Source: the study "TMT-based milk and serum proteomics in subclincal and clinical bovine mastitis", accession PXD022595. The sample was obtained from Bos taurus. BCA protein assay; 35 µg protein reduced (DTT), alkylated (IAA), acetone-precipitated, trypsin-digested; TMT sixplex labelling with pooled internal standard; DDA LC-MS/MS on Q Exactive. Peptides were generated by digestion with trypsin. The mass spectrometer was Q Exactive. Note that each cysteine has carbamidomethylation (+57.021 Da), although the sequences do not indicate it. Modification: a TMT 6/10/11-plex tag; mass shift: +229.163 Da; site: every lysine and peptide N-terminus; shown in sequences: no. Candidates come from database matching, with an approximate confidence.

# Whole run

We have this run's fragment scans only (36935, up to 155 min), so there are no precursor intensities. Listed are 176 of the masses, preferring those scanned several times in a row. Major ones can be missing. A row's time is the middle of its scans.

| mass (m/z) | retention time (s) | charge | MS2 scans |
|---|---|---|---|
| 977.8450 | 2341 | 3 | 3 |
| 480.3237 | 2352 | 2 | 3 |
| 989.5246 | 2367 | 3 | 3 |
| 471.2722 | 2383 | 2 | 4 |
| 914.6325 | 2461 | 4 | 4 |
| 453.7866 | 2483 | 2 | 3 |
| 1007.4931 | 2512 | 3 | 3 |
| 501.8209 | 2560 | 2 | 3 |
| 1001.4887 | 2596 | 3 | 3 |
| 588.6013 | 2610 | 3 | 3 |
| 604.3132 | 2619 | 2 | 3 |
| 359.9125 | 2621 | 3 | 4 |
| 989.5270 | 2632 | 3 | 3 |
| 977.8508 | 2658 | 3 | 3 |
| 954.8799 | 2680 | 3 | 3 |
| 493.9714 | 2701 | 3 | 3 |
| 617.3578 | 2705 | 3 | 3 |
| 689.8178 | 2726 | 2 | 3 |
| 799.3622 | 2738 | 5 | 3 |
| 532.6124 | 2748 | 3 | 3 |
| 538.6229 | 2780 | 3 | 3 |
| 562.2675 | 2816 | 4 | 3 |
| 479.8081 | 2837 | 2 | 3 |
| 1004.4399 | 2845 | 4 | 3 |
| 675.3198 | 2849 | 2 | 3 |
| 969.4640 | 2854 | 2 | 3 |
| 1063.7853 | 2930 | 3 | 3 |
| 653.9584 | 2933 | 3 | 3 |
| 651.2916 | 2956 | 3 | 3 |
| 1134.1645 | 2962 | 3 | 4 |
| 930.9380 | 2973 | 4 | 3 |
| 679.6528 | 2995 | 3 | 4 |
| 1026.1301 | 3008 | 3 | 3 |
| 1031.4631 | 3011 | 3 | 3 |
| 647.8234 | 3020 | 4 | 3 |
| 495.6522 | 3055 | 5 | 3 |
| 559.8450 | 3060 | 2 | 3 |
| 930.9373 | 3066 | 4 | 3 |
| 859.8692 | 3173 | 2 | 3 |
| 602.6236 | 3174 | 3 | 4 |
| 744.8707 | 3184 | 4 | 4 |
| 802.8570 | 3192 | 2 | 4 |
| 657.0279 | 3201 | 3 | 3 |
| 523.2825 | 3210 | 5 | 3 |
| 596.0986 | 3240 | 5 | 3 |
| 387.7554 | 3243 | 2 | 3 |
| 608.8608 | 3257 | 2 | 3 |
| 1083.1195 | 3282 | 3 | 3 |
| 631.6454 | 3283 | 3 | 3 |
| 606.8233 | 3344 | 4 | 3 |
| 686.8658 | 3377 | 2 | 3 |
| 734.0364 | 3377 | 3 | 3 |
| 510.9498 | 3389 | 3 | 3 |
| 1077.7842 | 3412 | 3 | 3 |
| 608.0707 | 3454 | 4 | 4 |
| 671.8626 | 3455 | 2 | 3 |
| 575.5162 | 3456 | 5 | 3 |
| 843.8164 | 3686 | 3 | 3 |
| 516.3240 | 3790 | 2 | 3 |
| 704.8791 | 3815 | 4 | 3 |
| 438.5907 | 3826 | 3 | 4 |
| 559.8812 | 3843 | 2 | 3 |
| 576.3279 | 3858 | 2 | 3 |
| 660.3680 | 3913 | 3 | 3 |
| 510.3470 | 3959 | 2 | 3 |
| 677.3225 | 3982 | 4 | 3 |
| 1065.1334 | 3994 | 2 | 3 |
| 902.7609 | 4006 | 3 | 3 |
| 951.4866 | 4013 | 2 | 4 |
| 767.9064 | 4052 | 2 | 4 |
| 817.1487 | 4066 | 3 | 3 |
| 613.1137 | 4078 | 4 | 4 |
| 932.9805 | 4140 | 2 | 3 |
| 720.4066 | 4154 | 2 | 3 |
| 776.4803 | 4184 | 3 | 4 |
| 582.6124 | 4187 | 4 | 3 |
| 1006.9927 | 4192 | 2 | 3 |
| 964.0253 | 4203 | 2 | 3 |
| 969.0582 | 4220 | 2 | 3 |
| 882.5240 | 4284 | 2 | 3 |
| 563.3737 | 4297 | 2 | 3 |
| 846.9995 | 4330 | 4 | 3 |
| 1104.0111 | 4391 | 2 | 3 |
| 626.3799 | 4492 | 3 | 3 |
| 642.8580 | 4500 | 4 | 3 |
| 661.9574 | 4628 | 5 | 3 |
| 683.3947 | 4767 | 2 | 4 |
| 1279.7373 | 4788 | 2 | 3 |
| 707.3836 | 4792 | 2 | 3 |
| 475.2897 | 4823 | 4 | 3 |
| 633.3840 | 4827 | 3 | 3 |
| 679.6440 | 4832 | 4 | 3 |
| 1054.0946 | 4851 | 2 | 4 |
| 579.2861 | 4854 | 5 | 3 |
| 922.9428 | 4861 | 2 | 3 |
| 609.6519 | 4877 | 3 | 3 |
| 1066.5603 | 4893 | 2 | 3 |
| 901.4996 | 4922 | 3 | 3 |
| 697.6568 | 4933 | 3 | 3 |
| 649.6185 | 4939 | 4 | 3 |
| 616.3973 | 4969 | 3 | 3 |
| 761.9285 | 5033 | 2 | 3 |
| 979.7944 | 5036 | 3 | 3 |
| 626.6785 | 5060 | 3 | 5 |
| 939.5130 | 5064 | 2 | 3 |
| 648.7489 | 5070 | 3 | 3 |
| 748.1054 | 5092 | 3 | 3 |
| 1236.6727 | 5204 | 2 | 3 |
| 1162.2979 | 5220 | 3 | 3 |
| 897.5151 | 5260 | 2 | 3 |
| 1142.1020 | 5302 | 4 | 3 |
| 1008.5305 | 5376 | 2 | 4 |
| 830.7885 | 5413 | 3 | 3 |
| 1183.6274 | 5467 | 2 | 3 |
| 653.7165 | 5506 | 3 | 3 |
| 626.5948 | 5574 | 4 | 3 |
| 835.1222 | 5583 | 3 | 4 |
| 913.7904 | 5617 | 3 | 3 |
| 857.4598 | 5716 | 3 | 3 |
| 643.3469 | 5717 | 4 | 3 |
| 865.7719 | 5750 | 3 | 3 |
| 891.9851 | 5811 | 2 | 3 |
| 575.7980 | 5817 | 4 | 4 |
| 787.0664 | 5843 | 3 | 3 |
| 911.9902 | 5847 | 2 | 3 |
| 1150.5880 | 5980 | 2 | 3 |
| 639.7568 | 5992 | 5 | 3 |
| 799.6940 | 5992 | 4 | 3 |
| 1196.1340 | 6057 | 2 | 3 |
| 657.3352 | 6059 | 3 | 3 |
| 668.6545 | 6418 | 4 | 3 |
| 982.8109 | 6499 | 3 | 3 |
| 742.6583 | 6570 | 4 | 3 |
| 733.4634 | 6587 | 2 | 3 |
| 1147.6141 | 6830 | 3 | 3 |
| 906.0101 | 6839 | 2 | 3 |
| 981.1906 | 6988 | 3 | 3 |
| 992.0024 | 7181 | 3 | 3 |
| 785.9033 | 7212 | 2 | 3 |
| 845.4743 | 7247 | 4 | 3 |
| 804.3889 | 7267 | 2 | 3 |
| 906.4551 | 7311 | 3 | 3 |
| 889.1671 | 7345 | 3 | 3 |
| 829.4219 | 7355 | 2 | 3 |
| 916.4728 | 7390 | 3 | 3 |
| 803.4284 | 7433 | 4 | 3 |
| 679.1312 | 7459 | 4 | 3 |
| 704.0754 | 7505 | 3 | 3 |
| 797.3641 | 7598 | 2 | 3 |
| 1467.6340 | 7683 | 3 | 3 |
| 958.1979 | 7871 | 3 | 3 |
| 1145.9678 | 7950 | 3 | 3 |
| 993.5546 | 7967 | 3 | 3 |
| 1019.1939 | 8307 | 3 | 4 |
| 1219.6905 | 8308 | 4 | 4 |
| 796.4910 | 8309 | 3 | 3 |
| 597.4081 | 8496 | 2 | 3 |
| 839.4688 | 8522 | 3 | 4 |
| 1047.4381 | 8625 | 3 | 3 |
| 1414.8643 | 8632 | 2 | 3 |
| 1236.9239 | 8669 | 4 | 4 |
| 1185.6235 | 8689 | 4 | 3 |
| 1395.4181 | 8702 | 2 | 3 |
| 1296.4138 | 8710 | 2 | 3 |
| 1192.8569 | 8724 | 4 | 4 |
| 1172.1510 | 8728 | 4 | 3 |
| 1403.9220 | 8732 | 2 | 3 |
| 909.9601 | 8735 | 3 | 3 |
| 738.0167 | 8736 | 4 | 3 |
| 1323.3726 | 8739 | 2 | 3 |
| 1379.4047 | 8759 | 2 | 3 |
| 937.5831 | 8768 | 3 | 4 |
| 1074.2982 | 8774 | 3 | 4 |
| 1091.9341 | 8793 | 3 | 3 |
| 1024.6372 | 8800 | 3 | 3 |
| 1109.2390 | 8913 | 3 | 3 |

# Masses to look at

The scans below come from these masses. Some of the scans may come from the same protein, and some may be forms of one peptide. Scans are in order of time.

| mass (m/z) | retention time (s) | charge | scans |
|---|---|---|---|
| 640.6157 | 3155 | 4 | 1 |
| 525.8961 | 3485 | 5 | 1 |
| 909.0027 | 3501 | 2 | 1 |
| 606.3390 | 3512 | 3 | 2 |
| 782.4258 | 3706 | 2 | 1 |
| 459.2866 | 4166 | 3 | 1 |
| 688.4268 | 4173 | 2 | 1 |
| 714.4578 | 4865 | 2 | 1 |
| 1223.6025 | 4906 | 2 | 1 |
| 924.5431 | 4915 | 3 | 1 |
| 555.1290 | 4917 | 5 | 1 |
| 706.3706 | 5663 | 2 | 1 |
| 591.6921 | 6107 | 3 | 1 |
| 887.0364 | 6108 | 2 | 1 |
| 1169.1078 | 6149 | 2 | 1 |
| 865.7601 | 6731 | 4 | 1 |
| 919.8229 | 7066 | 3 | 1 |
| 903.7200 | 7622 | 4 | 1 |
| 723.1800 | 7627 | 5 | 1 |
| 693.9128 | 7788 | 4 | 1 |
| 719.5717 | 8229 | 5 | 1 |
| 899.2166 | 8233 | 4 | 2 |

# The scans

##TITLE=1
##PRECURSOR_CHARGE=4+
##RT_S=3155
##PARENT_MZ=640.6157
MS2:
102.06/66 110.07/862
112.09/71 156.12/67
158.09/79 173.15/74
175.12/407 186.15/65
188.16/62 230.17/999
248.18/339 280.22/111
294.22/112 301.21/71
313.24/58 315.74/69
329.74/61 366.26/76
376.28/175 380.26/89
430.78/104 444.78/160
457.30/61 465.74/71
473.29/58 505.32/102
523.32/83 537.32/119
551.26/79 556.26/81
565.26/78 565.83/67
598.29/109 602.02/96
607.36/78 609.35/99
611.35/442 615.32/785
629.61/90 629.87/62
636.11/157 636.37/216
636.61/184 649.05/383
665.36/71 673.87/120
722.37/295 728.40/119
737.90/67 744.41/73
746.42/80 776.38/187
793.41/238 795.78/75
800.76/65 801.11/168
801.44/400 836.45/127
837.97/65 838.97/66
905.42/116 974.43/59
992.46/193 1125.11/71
Explained peaks:
175.12: y(1)
615.32: y(6)
728.40: y(7)
607.36: y(9)(2+)
836.45: y(14)(2+)
294.22: b(1)(2+)
329.74: b(2)(2+)
380.26: b(3)(2+)
444.78: b(4)(2+)
473.29: b(5)(2+)
537.32: b(6)(2+)
565.83: b(7)(2+)
609.35: b(8)(2+)
673.87: b(9)(2+)
737.90: b(10)(2+)
611.35: b(11)(3+)
649.05: b(12)(3+)
795.78: b(17)(3+)
158.09: y(1)-NH3
598.29: y(6)-NH3
665.36: b(9)-NH3(2+)
636.11: p-H2O(4+)
636.37: p-NH3(4+)
102.06: imm(E)
112.09: imm(R-NH3)
230.17: whole tag
636.61: p-NH3(4+) 13C
Peptide matches:
1. KATEGQGSEQKIPGATNR - 99%
Probable co-eluting peptide: TCVADESHAGCEK [z=3] - y(1) 376.28, y(2) 505.32, y(4) 722.37, b(5) 776.38, y(5) 793.41, b(6) 905.42, b(7) 992.46

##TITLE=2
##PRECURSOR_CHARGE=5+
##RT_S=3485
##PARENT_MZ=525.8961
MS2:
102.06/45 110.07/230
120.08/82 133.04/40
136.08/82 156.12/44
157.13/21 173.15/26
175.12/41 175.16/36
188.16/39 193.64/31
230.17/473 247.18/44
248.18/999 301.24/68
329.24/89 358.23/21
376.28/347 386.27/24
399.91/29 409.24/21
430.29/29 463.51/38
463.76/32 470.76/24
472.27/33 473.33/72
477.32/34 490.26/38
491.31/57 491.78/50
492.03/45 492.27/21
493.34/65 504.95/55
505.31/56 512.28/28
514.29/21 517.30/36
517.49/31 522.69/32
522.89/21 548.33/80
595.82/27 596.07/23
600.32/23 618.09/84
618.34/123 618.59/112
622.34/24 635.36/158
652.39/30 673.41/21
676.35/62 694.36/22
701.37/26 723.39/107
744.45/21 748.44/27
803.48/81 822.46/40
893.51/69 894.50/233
Explained peaks: no assignments
Peptide matches: unassigned

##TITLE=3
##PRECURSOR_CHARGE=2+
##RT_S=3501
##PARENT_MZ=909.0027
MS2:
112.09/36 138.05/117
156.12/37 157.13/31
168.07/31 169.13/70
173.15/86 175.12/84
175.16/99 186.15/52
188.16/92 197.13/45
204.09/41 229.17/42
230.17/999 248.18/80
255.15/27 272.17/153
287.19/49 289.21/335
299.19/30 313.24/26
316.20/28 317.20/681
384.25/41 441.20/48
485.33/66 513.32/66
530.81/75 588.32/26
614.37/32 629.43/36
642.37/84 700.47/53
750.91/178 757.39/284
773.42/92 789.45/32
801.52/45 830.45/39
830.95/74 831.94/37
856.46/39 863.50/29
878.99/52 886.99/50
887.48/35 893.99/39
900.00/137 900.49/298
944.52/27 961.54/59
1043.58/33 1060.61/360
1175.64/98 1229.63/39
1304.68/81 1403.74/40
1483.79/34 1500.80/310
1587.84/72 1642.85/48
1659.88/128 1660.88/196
Explained peaks:
175.12: y(1)
272.17: y(2)
629.43: y(3)
700.47: y(4)
801.52: y(5)
961.54: y(6)
1060.61: y(7)
530.81: y(7)(2+)
1175.64: y(8)
588.32: y(8)(2+)
1304.68: y(9)
1403.74: y(10)
1500.80: y(11)
750.91: y(11)(2+)
317.20: b(1)
513.32: b(3)
642.37: b(4)
757.39: b(5)
856.46: b(6)
773.42: b(10)(2+)
255.15: y(2)-NH3
944.52: y(6)-NH3
1043.58: y(7)-NH3
1483.79: y(11)-NH3
289.21: a(1)
485.33: a(3)
614.37: a(4)
900.00: p-H2O(2+)
900.49: p-NH3(2+)
169.13: internal-PV-CO
197.13: internal-PV
441.20: internal-PVED
112.09: imm(R-NH3)
230.17: whole tag
Peptide matches:
1. SPVEDVCTAKPR - 99%

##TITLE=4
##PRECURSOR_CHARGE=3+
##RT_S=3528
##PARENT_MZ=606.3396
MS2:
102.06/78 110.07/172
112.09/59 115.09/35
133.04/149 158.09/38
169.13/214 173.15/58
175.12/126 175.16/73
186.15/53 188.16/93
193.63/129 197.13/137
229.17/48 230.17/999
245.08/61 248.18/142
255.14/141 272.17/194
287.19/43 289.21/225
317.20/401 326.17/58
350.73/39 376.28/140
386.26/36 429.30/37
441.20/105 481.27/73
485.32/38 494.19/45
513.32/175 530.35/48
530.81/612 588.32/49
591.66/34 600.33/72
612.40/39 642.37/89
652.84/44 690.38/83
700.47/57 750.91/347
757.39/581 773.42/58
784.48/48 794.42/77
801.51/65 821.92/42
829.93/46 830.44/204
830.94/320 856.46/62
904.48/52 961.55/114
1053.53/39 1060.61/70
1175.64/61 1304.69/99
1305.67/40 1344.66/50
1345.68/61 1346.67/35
Same neutral mass as scan 3, in a different charge state and at about the same time. The peaks in common include scan 3's y(5), y(6), y(7), y(7)(2+), y(8), y(8)(2+), y(9) and y(11)(2+).
Explained peaks:
175.12: y(1)
272.17: y(2)
700.47: y(4)
350.73: y(4)(2+)
801.51: y(5)
961.55: y(6)
481.27: y(6)(2+)
1060.61: y(7)
530.81: y(7)(2+)
1175.64: y(8)
588.32: y(8)(2+)
1304.69: y(9)
652.84: y(9)(2+)
750.91: y(11)(2+)
317.20: b(1)
513.32: b(3)
642.37: b(4)
757.39: b(5)
856.46: b(6)
773.42: b(10)(2+)
158.09: y(1)-NH3
255.14: y(2)-NH3
612.40: y(3)-NH3
784.48: y(5)-NH3
289.21: a(1)
386.26: a(2)
485.32: a(3)
600.33: p-H2O(3+)
169.13: internal-PV-CO
197.13: internal-PV
245.08: internal-ED
326.17: internal-PVE
429.30: internal-AK
441.20: internal-PVED
530.35: internal-TAK
690.38: internal-CTAK
102.06: imm(E)
112.09: imm(R-NH3)
133.04: imm(C(cam))
230.17: whole tag
Peptide matches:
1. SPVEDVCTAKPR - 99%

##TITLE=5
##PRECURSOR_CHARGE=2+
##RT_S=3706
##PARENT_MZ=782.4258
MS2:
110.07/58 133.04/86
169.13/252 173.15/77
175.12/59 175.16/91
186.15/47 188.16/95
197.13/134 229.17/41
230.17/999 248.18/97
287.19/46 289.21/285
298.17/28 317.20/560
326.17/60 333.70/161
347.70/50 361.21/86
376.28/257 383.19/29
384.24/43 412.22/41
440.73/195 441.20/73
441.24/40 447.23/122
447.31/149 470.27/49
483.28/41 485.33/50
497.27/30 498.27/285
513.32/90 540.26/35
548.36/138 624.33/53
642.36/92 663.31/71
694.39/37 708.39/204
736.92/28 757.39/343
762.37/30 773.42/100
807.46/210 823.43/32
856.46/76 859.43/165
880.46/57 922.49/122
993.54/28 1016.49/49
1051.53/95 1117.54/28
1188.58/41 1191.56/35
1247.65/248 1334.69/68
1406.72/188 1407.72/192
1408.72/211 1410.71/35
Compared with scan 3, the neutral mass is about 253.15 Da lighter. Shared peaks include scan 3's b(1), b(3), b(4), b(5) and b(6). Shifted by that mass: that scan's y(3) to 376.28 (y(1) here), y(4) to 447.31 (y(2) here), y(5) to 548.36 (y(3) here), y(6) to 708.39 (y(4) here), y(7) to 807.46 (y(5) here).
Explained peaks:
376.28: y(1)
447.31: y(2)
548.36: y(3)
708.39: y(4)
807.46: y(5)
922.49: y(6)
1051.53: y(7)
1247.65: y(9)
624.33: y(9)(2+)
317.20: b(1)
513.32: b(3)
642.36: b(4)
757.39: b(5)
856.46: b(6)
1016.49: b(7)
1117.54: b(8)
1188.58: b(9)
289.21: a(1)
485.33: a(3)
773.42: p-H2O(2+)
169.13: internal-PV-CO
197.13: internal-PV
326.17: internal-PVE
441.20: internal-PVED
540.26: internal-PVEDV
133.04: imm(C(cam))
230.17: whole tag
Peptide matches:
1. SPVEDVCTAK - 99%

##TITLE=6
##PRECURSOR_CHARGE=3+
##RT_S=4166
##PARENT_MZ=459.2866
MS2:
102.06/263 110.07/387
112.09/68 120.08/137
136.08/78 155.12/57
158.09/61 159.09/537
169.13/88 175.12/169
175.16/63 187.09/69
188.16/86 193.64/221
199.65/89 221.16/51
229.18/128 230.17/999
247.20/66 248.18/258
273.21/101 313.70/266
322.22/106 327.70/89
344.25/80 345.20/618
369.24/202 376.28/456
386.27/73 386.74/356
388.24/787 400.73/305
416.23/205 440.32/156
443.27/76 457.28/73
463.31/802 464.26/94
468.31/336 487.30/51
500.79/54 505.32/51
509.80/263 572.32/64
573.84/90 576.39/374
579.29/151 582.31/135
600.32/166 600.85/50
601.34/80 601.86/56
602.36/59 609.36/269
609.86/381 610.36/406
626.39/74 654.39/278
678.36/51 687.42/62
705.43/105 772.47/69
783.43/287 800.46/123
Explained peaks:
376.28: y(1)
463.31: y(2)
576.39: y(3)
705.43: y(4)
386.27: b(1)
193.64: b(1)(2+)
800.46: b(4)
400.73: b(4)(2+)
457.28: b(5)(2+)
500.79: b(6)(2+)
687.42: y(4)-H2O
468.31: b(2)-NH3
654.39: b(3)-NH3
327.70: b(3)-NH3(2+)
783.43: b(4)-NH3
772.47: a(4)
102.06: imm(E)
112.09: imm(R-NH3)
159.09: imm(W)
230.17: whole tag
Peptide matches:
1. RVWELSK - 99%

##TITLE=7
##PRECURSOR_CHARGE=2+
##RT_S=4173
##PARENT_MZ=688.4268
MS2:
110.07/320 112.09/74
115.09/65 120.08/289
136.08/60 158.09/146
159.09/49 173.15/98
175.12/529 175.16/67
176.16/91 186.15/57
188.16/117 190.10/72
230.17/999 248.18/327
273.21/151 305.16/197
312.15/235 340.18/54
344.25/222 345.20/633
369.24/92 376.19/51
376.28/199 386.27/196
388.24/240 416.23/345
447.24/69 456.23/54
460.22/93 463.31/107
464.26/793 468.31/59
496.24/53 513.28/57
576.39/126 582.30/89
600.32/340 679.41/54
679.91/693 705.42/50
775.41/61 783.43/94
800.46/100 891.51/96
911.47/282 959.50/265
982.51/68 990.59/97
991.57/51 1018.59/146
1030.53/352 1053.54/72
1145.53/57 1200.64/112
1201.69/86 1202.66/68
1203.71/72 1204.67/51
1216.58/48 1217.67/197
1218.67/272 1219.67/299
The same neutral mass as scan 6, in a different charge state and at about the same time. Recurring here: scan 6's b(1), b(4), y(1), y(2), y(3) and y(4).
Explained peaks:
376.28: y(1)
463.31: y(2)
576.39: y(3)
705.42: y(4)
891.51: y(5)
990.59: y(6)
386.27: b(1)
800.46: b(4)
468.31: b(2)-NH3
783.43: b(4)-NH3
679.91: p-NH3(2+)
112.09: imm(R-NH3)
159.09: imm(W)
230.17: whole tag
Peptide matches:
1. RVWELSK - 99%
Probable co-eluting peptide: DAPSPVDAAFR [z=2] - y(1) 175.12, b(2) 416.23, y(4) 464.26, b(4) 600.32, y(7) 775.41, b(7) 911.47, y(9) 959.50, b(8) 982.51, y(10) 1030.53, b(9) 1053.54

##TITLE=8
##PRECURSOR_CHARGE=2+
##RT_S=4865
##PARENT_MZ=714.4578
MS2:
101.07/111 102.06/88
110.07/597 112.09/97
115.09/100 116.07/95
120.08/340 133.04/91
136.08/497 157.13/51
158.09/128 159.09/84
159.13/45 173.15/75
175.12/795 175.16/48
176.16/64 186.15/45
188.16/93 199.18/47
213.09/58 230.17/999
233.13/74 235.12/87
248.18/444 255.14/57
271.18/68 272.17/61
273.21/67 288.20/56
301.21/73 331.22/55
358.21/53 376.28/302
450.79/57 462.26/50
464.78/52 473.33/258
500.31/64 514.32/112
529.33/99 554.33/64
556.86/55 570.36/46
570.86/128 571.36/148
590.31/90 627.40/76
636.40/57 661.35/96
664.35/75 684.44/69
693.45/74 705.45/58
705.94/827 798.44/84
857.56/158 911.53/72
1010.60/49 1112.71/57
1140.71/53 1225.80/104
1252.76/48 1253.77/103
Explained peaks:
175.12: y(1)
288.20: y(2)
857.56: y(7)
301.21: b(1)
571.36: b(3)
464.78: b(6)(2+)
514.32: b(7)(2+)
1140.71: b(8)
570.86: b(8)(2+)
1253.77: b(9)
627.40: b(9)(2+)
158.09: y(1)-NH3
271.18: y(2)-NH3
554.33: b(3)-NH3
798.44: b(5)-NH3
911.53: b(6)-NH3
1010.60: b(7)-NH3
273.21: a(1)
1112.71: a(8)
1225.80: a(9)
705.45: p-H2O(2+)
705.94: p-NH3(2+)
358.21: internal-PFL
570.36: internal-PFLVL
112.09: imm(R-NH3)
120.08: imm(F)
230.17: whole tag
Peptide matches:
1. ANRPFLVLIR - 99%

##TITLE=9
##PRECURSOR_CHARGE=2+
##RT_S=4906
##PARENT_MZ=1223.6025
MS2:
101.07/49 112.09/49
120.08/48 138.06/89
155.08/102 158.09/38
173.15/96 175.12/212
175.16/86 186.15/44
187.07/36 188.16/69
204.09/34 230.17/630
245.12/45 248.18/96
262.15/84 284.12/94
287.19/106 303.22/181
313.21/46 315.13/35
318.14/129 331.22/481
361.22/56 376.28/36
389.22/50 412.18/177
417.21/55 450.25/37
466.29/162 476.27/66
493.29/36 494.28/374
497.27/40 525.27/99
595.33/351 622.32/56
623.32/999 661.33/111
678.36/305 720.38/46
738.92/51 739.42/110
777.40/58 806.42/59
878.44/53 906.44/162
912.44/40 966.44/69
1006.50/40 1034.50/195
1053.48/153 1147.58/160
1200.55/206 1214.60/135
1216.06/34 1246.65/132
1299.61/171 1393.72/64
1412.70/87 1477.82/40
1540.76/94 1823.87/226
Explained peaks:
175.12: y(1)
262.15: y(2)
361.22: y(3)
678.36: y(6)
806.42: y(7)
966.44: y(8)
1053.48: y(9)
1200.55: y(10)
1299.61: y(11)
1412.70: y(12)
1540.76: y(13)
1823.87: y(16)
912.44: y(16)(2+)
331.22: b(1)
494.28: b(2)
623.32: b(3)
720.38: b(4)
777.40: b(5)
906.44: b(6)
1034.50: b(7)
1147.58: b(8)
1246.65: b(9)
1393.72: b(10)
158.09: y(1)-NH3
245.12: y(2)-NH3
661.33: y(6)-NH3
476.27: b(2)-H2O
303.22: a(1)
466.29: a(2)
595.33: a(3)
878.44: a(6)
1006.50: a(7)
1214.60: p-H2O(2+)
155.08: internal-PG
187.07: internal-GE
284.12: internal-EPG
315.13: internal-GEQ
318.14: internal-PGY
412.18: internal-PGEQ
417.21: internal-PGYV
525.27: internal-PGEQI
101.07: imm(Q)
112.09: imm(R-NH3)
120.08: imm(F)
230.17: whole tag
Peptide matches:
1. TYEPGEQIVFSCQPGYVSR - 99%

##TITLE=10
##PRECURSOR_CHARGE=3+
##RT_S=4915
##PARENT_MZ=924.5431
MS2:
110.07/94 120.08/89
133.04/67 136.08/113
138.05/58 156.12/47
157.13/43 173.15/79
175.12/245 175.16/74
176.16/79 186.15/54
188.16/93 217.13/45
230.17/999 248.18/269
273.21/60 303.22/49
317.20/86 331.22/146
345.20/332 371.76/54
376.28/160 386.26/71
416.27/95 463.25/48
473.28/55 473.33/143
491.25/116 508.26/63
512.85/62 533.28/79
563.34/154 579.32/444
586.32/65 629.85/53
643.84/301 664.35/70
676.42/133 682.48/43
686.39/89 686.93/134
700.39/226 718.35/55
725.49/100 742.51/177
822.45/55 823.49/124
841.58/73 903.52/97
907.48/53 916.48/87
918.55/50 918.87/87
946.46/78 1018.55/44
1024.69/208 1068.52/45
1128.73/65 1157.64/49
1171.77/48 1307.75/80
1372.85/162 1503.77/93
Explained peaks:
175.12: y(1)
742.51: y(4)
371.76: y(4)(2+)
841.58: y(5)
1128.73: y(8)
1372.85: y(10)
686.93: y(10)(2+)
331.22: b(1)
491.25: b(2)
473.28: b(4)(2+)
1157.64: b(6)
579.32: b(6)(2+)
643.84: b(7)(2+)
700.39: b(8)(2+)
822.45: b(10)(2+)
916.48: b(12)(2+)
725.49: y(4)-NH3
907.48: b(12)-H2O(2+)
303.22: a(1)
463.25: a(2)
918.87: p-NH3(3+)
120.08: imm(F)
133.04: imm(C(cam))
230.17: whole tag
Peptide matches:
1. TCPKPDELPFSTVVPLKR - 99%

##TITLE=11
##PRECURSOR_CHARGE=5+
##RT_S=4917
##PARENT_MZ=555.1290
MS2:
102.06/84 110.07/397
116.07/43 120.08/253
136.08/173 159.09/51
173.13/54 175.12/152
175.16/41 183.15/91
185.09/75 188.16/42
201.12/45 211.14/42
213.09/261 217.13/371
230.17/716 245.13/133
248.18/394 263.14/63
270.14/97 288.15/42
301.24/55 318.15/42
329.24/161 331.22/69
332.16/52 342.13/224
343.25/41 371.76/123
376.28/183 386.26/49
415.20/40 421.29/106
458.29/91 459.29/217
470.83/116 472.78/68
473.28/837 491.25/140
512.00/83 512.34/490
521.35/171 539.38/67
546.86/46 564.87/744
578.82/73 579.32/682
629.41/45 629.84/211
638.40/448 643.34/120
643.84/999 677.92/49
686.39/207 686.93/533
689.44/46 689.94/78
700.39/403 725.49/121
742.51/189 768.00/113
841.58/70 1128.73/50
The same neutral mass as scan 10, in a different charge state and at about the same time. Recurring here: that scan's b(7)(2+), b(8)(2+), y(1), y(4), y(4)(2+), y(5), y(8) and y(10)(2+).
Explained peaks:
175.12: y(1)
742.51: y(4)
371.76: y(4)(2+)
841.58: y(5)
421.29: y(5)(2+)
470.83: y(6)(2+)
521.35: y(7)(2+)
1128.73: y(8)
564.87: y(8)(2+)
638.40: y(9)(2+)
686.93: y(10)(2+)
458.29: y(10)(3+)
331.22: b(1)
491.25: b(2)
473.28: b(4)(2+)
579.32: b(6)(2+)
643.84: b(7)(2+)
700.39: b(8)(2+)
725.49: y(4)-NH3
677.92: y(10)-H2O(2+)
173.13: internal-TV-CO
183.15: internal-LP-CO
185.09: internal-PD-CO
201.12: internal-TV
211.14: internal-LP
213.09: internal-PD
217.13: internal-PF-CO
245.13: internal-PF
270.14: internal-STV-H2O
288.15: internal-STV
332.16: internal-PFS
342.13: internal-PDE
102.06: imm(E)
120.08: imm(F)
230.17: whole tag
Peptide matches:
1. TCPKPDELPFSTVVPLKR - 99%

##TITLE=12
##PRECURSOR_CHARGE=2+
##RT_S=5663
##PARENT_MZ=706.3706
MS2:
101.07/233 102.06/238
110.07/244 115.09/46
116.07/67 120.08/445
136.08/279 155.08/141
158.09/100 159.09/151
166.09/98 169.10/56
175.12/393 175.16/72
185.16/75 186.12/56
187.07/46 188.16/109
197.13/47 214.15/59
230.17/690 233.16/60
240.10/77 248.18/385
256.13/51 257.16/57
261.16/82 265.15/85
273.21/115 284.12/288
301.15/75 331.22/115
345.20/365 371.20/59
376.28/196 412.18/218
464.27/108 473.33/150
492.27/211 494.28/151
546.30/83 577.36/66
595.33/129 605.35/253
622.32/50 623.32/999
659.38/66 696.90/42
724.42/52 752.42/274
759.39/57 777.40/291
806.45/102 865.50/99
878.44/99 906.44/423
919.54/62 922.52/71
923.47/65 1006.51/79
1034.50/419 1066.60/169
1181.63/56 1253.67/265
Compared with scan 9, the neutral mass is about 1034.46 Da lighter. Recurring here: that scan's b(1), b(2), b(3), b(5), b(6) and b(7). Shifted by that mass: scan 9's y(10) to 166.09 (y(1) here), y(11) to 265.15 (y(2) here).
Explained peaks:
166.09: y(1)
265.15: y(2)
331.22: b(1)
494.28: b(2)
623.32: b(3)
777.40: b(5)
906.44: b(6)
1034.50: b(7)
759.39: b(5)-H2O
595.33: a(3)
878.44: a(6)
1006.51: a(7)
284.12: internal-EPG
412.18: internal-PGEQ
101.07: imm(Q)
102.06: imm(E)
120.08: imm(F)
136.08: imm(Y)
230.17: whole tag
Peptide matches:
1. TYEPGEQIVF - 99%

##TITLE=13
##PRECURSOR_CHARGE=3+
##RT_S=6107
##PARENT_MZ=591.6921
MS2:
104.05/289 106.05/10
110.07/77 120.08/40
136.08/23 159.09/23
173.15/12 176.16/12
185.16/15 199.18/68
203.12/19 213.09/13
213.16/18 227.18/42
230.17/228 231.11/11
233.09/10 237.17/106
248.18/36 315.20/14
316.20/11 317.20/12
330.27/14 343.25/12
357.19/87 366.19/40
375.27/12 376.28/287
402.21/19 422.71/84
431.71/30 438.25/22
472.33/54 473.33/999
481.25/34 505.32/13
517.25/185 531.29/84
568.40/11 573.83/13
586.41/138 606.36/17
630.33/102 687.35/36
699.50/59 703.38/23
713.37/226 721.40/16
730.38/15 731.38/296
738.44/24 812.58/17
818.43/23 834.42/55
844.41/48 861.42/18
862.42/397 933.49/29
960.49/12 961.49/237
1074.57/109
Explained peaks:
376.28: y(1)
473.33: y(2)
237.17: y(2)(2+)
586.41: y(3)
699.50: y(4)
812.58: y(5)
402.21: b(2)
517.25: b(3)
630.33: b(4)
731.38: b(5)
862.42: b(6)
961.49: b(7)
1074.57: b(8)
568.40: y(3)-H2O
713.37: b(5)-H2O
844.41: b(6)-H2O
703.38: a(5)
834.42: a(6)
933.49: a(7)
185.16: internal-VL-CO
199.18: internal-LI-CO
203.12: internal-MV-CO
213.16: internal-VL
227.18: internal-LI
231.11: internal-MV
233.09: internal-TM
104.05: imm(M)
230.17: whole tag
Peptide matches:
1. GDDITMVLILPK - 99%

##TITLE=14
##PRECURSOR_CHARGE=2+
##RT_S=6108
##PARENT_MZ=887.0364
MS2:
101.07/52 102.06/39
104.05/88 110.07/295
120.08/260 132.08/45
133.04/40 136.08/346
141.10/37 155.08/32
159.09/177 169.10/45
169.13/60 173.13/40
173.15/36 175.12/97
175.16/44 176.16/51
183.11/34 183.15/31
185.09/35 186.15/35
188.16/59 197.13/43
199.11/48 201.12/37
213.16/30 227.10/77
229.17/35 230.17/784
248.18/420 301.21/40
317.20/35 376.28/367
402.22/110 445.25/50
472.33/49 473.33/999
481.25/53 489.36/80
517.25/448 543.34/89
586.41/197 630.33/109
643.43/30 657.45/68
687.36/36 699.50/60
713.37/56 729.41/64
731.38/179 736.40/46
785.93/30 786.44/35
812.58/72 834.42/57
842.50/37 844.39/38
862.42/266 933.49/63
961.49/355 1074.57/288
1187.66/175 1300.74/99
Same neutral mass as scan 13, at another charge and at about the same time. Recurring here: scan 13's b(6), b(7), b(8), y(1), y(2), y(3), y(4) and y(5).
Explained peaks:
376.28: y(1)
473.33: y(2)
586.41: y(3)
699.50: y(4)
812.58: y(5)
402.22: b(2)
517.25: b(3)
630.33: b(4)
731.38: b(5)
862.42: b(6)
961.49: b(7)
1074.57: b(8)
1187.66: b(9)
1300.74: b(10)
713.37: b(5)-H2O
834.42: a(6)
933.49: a(7)
213.16: internal-VL
104.05: imm(M)
230.17: whole tag
Peptide matches:
1. GDDITMVLILPK - 99%

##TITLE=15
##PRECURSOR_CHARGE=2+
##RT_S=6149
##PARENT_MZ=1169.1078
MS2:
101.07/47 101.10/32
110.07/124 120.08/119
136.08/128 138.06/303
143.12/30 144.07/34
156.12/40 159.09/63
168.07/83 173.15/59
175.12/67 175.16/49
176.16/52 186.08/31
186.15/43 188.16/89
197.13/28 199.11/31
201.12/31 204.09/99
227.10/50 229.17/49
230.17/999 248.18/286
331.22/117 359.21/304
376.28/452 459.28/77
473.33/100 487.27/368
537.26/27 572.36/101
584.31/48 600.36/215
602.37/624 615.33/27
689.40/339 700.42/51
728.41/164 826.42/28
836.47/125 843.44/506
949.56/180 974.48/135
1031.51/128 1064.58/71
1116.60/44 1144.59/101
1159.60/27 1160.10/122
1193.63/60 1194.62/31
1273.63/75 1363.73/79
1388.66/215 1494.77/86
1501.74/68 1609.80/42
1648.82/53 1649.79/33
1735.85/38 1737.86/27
Explained peaks:
376.28: y(1)
602.37: y(3)
689.40: y(4)
836.47: y(5)
949.56: y(6)
1064.58: y(7)
1193.63: y(8)
1363.73: y(10)
1494.77: y(11)
1609.80: y(12)
1737.86: y(13)
359.21: b(1)
487.27: b(2)
600.36: b(3)
728.41: b(4)
843.44: b(5)
974.48: b(6)
1031.51: b(7)
1144.59: b(8)
1273.63: b(9)
1388.66: b(10)
1501.74: b(11)
1648.82: b(12)
1735.85: b(13)
826.42: b(5)-NH3
331.22: a(1)
459.28: a(2)
572.36: a(3)
700.42: a(4)
1160.10: p-H2O(2+)
199.11: internal-PE-CO
227.10: internal-PE
101.07: imm(Q)
120.08: imm(F)
230.17: whole tag
Peptide matches:
1. EQLQDMGLEDLFSPEK - 99%

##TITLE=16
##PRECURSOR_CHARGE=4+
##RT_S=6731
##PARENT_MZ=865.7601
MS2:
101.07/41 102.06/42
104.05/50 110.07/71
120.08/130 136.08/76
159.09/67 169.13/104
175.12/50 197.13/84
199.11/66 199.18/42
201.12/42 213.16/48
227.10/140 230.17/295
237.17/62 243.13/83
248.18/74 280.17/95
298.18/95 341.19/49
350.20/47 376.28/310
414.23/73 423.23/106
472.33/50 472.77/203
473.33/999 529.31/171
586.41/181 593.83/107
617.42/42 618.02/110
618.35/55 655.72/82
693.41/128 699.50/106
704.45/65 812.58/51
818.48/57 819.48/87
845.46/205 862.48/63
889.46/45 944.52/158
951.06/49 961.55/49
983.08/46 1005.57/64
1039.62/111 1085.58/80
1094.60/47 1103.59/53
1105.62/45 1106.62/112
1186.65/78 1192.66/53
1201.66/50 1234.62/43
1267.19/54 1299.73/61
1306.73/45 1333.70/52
Relative to scan 14, the neutral mass is about 1686.95 Da heavier. Recurring here: scan 14's y(1), y(2), y(3), y(4) and y(5).
Explained peaks:
376.28: y(1)
473.33: y(2)
237.17: y(2)(2+)
586.41: y(3)
699.50: y(4)
812.58: y(5)
845.46: b(6)
944.52: b(7)
1186.65: b(9)
1299.73: b(10)
951.06: b(13)(2+)
1094.60: b(16)(2+)
1201.66: b(18)(2+)
1085.58: b(16)-H2O(2+)
1192.66: b(18)-H2O(2+)
213.16: internal-VL
243.13: internal-LE
889.46: internal-PFKGDD
101.07: imm(Q)
102.06: imm(E)
104.05: imm(M)
120.08: imm(F)
230.17: whole tag
Peptide matches:
1. VAESTQVLELPFKGDDITM(ox)VLILPK - 90%

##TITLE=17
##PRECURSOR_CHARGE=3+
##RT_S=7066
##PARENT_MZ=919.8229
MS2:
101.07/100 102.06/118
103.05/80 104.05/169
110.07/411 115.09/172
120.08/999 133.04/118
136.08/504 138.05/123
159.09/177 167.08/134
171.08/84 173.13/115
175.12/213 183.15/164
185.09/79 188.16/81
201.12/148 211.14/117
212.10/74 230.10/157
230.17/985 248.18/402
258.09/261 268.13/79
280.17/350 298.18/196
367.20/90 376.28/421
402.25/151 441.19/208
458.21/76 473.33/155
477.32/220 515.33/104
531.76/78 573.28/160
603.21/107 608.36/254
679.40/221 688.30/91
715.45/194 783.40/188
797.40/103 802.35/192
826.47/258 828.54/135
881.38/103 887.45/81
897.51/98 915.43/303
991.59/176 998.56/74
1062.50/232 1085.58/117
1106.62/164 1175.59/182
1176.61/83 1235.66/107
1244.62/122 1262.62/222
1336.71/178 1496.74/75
Explained peaks:
376.28: y(1)
477.32: y(2)
608.36: y(3)
679.40: y(4)
826.47: y(5)
897.51: y(6)
998.56: y(7)
1085.58: y(8)
573.28: b(3)
688.30: b(4)
802.35: b(5)
915.43: b(6)
1062.50: b(7)
1175.59: b(8)
1262.62: b(9)
1244.62: b(9)-H2O
887.45: a(6)
280.17: internal-LSP-H2O
298.18: internal-LSP
104.05: imm(M)
120.08: imm(F)
230.17: whole tag
Peptide matches:
1. NNN(deam)DNIFLSPLSISTAFAMTK - 35%
2. N(deam)NNDNIFLSPLSISTAFAMTK - 35%
3. NN(deam)NDNIFLSPLSISTAFAMTK - 30%

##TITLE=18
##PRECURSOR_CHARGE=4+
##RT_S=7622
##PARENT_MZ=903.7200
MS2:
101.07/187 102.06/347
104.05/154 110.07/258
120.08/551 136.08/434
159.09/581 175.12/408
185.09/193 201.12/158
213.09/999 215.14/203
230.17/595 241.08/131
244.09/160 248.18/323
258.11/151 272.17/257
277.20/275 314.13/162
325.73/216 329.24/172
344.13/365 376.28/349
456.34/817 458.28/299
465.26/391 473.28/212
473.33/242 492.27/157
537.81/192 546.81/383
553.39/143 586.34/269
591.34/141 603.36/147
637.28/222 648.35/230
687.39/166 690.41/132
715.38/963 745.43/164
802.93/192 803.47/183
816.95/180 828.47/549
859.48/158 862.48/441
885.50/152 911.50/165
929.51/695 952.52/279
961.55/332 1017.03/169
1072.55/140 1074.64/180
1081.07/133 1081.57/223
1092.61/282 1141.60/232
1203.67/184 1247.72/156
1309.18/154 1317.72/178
Explained peaks:
175.12: y(1)
272.17: y(2)
329.24: b(1)
458.28: b(2)
586.34: b(3)
715.38: b(4)
828.47: b(5)
929.51: b(6)
1141.60: b(8)
492.27: y(4)-CH4SO
591.34: y(5)-CH4SO
690.41: y(6)-CH4SO
1247.72: y(11)-CH4SO
911.50: b(6)-H2O
687.39: a(4)
314.13: internal-TPD
344.13: internal-PDM
101.07: imm(Q)
102.06: imm(E)
104.05: imm(M)
110.07: imm(H)
159.09: imm(W)
230.17: whole tag
Peptide matches:
1. VEQELTPDMLQEWLDELTETLLVVHM(ox)PR via the M+2 peak - 55%
2. VEQELTPDM(ox)LQEWLDELTETLLVVHMPR via the M+2 peak - 30%

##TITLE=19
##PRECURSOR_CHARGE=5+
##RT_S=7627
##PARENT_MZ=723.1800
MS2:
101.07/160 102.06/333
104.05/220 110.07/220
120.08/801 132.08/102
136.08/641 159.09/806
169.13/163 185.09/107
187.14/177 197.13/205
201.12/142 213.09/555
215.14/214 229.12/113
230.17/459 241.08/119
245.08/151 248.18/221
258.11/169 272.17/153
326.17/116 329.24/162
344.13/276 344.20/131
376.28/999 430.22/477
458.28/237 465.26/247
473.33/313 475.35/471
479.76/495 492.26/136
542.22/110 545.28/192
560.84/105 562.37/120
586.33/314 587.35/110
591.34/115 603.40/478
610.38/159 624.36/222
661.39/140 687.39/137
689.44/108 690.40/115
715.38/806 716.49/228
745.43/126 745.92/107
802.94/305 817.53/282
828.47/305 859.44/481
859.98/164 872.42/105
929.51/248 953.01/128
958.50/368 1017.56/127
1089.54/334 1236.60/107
Explained peaks:
272.17: y(2)
329.24: b(1)
458.28: b(2)
586.33: b(3)
715.38: b(4)
828.47: b(5)
929.51: b(6)
492.26: y(4)-CH4SO
591.34: y(5)-CH4SO
690.40: y(6)-CH4SO
687.39: a(4)
344.13: internal-PDM
101.07: imm(Q)
102.06: imm(E)
104.05: imm(M)
110.07: imm(H)
159.09: imm(W)
230.17: whole tag
Peptide matches:
1. VEQELTPDMLQEWLDELTETLLVVHM(ox)PR via the M+2 peak - 35%
2. VEQELTPDM(ox)LQEWLDELTETLLVVHMPR via the M+2 peak - 10%

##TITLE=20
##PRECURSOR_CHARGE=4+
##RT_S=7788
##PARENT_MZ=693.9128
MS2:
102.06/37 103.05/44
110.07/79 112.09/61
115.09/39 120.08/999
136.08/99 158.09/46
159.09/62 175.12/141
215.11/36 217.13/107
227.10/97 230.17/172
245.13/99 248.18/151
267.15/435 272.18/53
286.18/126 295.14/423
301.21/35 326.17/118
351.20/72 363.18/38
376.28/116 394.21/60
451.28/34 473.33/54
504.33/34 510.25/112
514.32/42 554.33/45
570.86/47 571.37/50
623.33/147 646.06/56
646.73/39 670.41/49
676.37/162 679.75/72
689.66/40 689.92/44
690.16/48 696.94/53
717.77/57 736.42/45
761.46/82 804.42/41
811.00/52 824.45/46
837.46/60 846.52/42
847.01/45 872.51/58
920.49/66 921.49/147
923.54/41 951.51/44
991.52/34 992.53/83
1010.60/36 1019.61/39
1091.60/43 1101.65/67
Against scan 8, this peptide measures about 1344.72 Da heavier. Recurring here: that scan's b(1), b(7)(2+), b(8)(2+) and y(1).
Explained peaks:
175.12: y(1)
363.18: y(3)
510.25: y(4)
623.33: y(5)
736.42: y(6)
837.46: y(7)
951.51: y(8)
1101.65: y(19)(2+)
301.21: b(1)
286.18: b(3)(2+)
514.32: b(7)(2+)
570.86: b(8)(2+)
646.06: b(15)(3+)
679.75: b(16)(3+)
158.09: y(1)-NH3
215.11: y(2)-NH3
554.33: b(3)-NH3
1010.60: b(7)-NH3
696.94: b(10)-NH3(2+)
761.46: b(11)-NH3(2+)
811.00: b(12)-NH3(2+)
846.52: b(13)-NH3(2+)
689.66: p-NH3(4+)
217.13: internal-PF-CO
245.13: internal-PF
102.06: imm(E)
112.09: imm(R-NH3)
120.08: imm(F)
230.17: whole tag
Peptide matches:
1. ANRPFLVLIREVALNTIIFMGR - 99%

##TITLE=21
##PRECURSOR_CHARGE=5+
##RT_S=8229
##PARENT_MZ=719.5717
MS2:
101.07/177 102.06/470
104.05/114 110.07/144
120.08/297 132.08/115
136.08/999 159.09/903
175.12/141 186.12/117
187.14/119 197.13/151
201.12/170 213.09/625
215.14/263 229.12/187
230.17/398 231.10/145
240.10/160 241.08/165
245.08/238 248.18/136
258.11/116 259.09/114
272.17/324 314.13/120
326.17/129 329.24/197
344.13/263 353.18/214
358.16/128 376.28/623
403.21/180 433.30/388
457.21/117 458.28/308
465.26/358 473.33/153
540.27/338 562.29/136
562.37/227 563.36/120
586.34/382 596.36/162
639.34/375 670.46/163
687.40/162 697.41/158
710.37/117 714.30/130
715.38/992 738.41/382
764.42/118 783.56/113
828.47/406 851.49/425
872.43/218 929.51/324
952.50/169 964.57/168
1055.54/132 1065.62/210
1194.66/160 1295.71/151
Explained peaks:
175.12: y(1)
272.17: y(2)
403.21: y(3)
540.27: y(4)
639.34: y(5)
738.41: y(6)
851.49: y(7)
964.57: y(8)
1065.62: y(9)
1194.66: y(10)
1295.71: y(11)
329.24: b(1)
458.28: b(2)
586.34: b(3)
715.38: b(4)
828.47: b(5)
929.51: b(6)
187.14: internal-LT-CO
197.13: internal-LT-H2O
201.12: internal-LD-CO
213.09: internal-PD
215.14: internal-LT
229.12: internal-LD
231.10: internal-TE
240.10: internal-EQ-H2O
245.08: internal-DE
258.11: internal-EQ
314.13: internal-TPD
344.13: internal-PDM
358.16: internal-LDE
457.21: internal-PDML
101.07: imm(Q)
102.06: imm(E)
104.05: imm(M)
110.07: imm(H)
159.09: imm(W)
230.17: whole tag
Peptide matches:
1. VEQELTPDMLQEWLDELTETLLVVHMPR - 99%

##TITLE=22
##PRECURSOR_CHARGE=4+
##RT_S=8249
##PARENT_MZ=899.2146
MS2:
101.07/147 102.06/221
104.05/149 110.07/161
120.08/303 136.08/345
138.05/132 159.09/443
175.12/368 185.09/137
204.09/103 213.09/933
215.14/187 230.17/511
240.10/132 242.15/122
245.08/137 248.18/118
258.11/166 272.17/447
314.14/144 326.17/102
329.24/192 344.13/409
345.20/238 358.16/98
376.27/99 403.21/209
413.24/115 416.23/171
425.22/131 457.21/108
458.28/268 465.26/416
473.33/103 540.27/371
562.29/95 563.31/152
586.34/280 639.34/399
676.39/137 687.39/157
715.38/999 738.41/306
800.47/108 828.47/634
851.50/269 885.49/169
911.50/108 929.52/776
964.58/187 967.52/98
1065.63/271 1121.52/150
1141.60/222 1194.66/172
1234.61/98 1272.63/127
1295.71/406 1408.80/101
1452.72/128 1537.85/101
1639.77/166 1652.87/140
Same neutral mass as scan 21, at another charge and at about the same time. The peaks in common include scan 21's y(4), y(5), y(6), y(7), y(8), y(9), y(10) and y(11).
Explained peaks:
175.12: y(1)
272.17: y(2)
403.21: y(3)
540.27: y(4)
639.34: y(5)
738.41: y(6)
851.50: y(7)
964.58: y(8)
1065.63: y(9)
1194.66: y(10)
1295.71: y(11)
1408.80: y(12)
1537.85: y(13)
1652.87: y(14)
329.24: b(1)
458.28: b(2)
586.34: b(3)
715.38: b(4)
828.47: b(5)
929.52: b(6)
1141.60: b(8)
1272.63: b(9)
967.52: y(16)-H2O(2+)
911.50: b(6)-H2O
800.47: a(5)
185.09: internal-PD-CO
213.09: internal-PD
215.14: internal-LT
240.10: internal-EQ-H2O
242.15: internal-LQ
245.08: internal-DE
258.11: internal-EQ
314.14: internal-TPD
344.13: internal-PDM
358.16: internal-LDE
457.21: internal-PDML
101.07: imm(Q)
102.06: imm(E)
104.05: imm(M)
110.07: imm(H)
159.09: imm(W)
230.17: whole tag
Peptide matches:
1. VEQELTPDMLQEWLDELTETLLVVHMPR - 99%

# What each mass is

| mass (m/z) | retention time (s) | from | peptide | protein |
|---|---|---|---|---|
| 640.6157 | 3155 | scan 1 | KATEGQGSEQKIPGATNR | SERPINC1 |
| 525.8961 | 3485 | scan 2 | unknown | - |
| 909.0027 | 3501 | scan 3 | SPVEDVCTAKPR | SERPINC1 |
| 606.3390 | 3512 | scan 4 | SPVEDVCTAKPR | SERPINC1 |
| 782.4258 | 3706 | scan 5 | SPVEDVCTAK | SERPINC1 |
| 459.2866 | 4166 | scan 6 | RVWELSK | SERPINC1 |
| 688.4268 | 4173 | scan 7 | RVWELSK | SERPINC1 |
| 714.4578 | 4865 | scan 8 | ANRPFLVLIR | a variant or close relative of SERPINC1 |
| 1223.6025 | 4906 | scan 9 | TYEPGEQIVFSCQPGYVSR | APOH |
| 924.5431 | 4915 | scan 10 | TCPKPDELPFSTVVPLKR | APOH |
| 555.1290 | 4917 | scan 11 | TCPKPDELPFSTVVPLKR | APOH |
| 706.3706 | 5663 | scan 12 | TYEPGEQIVF | APOH |
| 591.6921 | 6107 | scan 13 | GDDITMVLILPK | SERPINC1 |
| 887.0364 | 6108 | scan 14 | GDDITMVLILPK | SERPINC1 |
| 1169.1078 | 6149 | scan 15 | EQLQDMGLEDLFSPEK | SERPINC1 |
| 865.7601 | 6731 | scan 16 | VAESTQVLELPFKGDDITM(ox)VLILPK | SERPINC1 |
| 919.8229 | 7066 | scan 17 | NNN(deam)DNIFLSPLSISTAFAMTK (site uncertain) | SERPINC1 |
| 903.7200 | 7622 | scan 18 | VEQELTPDMLQEWLDELTETLLVVHM(ox)PR via the M+2 peak (site uncertain) | SERPINC1 |
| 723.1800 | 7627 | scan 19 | VEQELTPDMLQEWLDELTETLLVVHM(ox)PR via the M+2 peak (only a guess) | SERPINC1, if the peptide is right |
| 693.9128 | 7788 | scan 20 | ANRPFLVLIREVALNTIIFMGR | a variant or close relative of SERPINC1 |
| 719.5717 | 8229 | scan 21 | VEQELTPDMLQEWLDELTETLLVVHMPR | SERPINC1 |
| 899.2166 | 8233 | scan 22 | VEQELTPDMLQEWLDELTETLLVVHMPR | SERPINC1 |

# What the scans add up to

- Scans 1, 3, 4, 5, 6, 7, 8, 13, 14, 15, 16, 17, 18, 20, 21 and 22: 11 peptides of Antithrombin-III (SERPINC1, P41361) or of its close relatives. Scan 19 may belong here too.
- Scans 9, 10, 11 and 12: 3 peptides of Beta-2-glycoprotein 1 (APOH, P17690). These scans cover residues 22-58 of its 345 residues.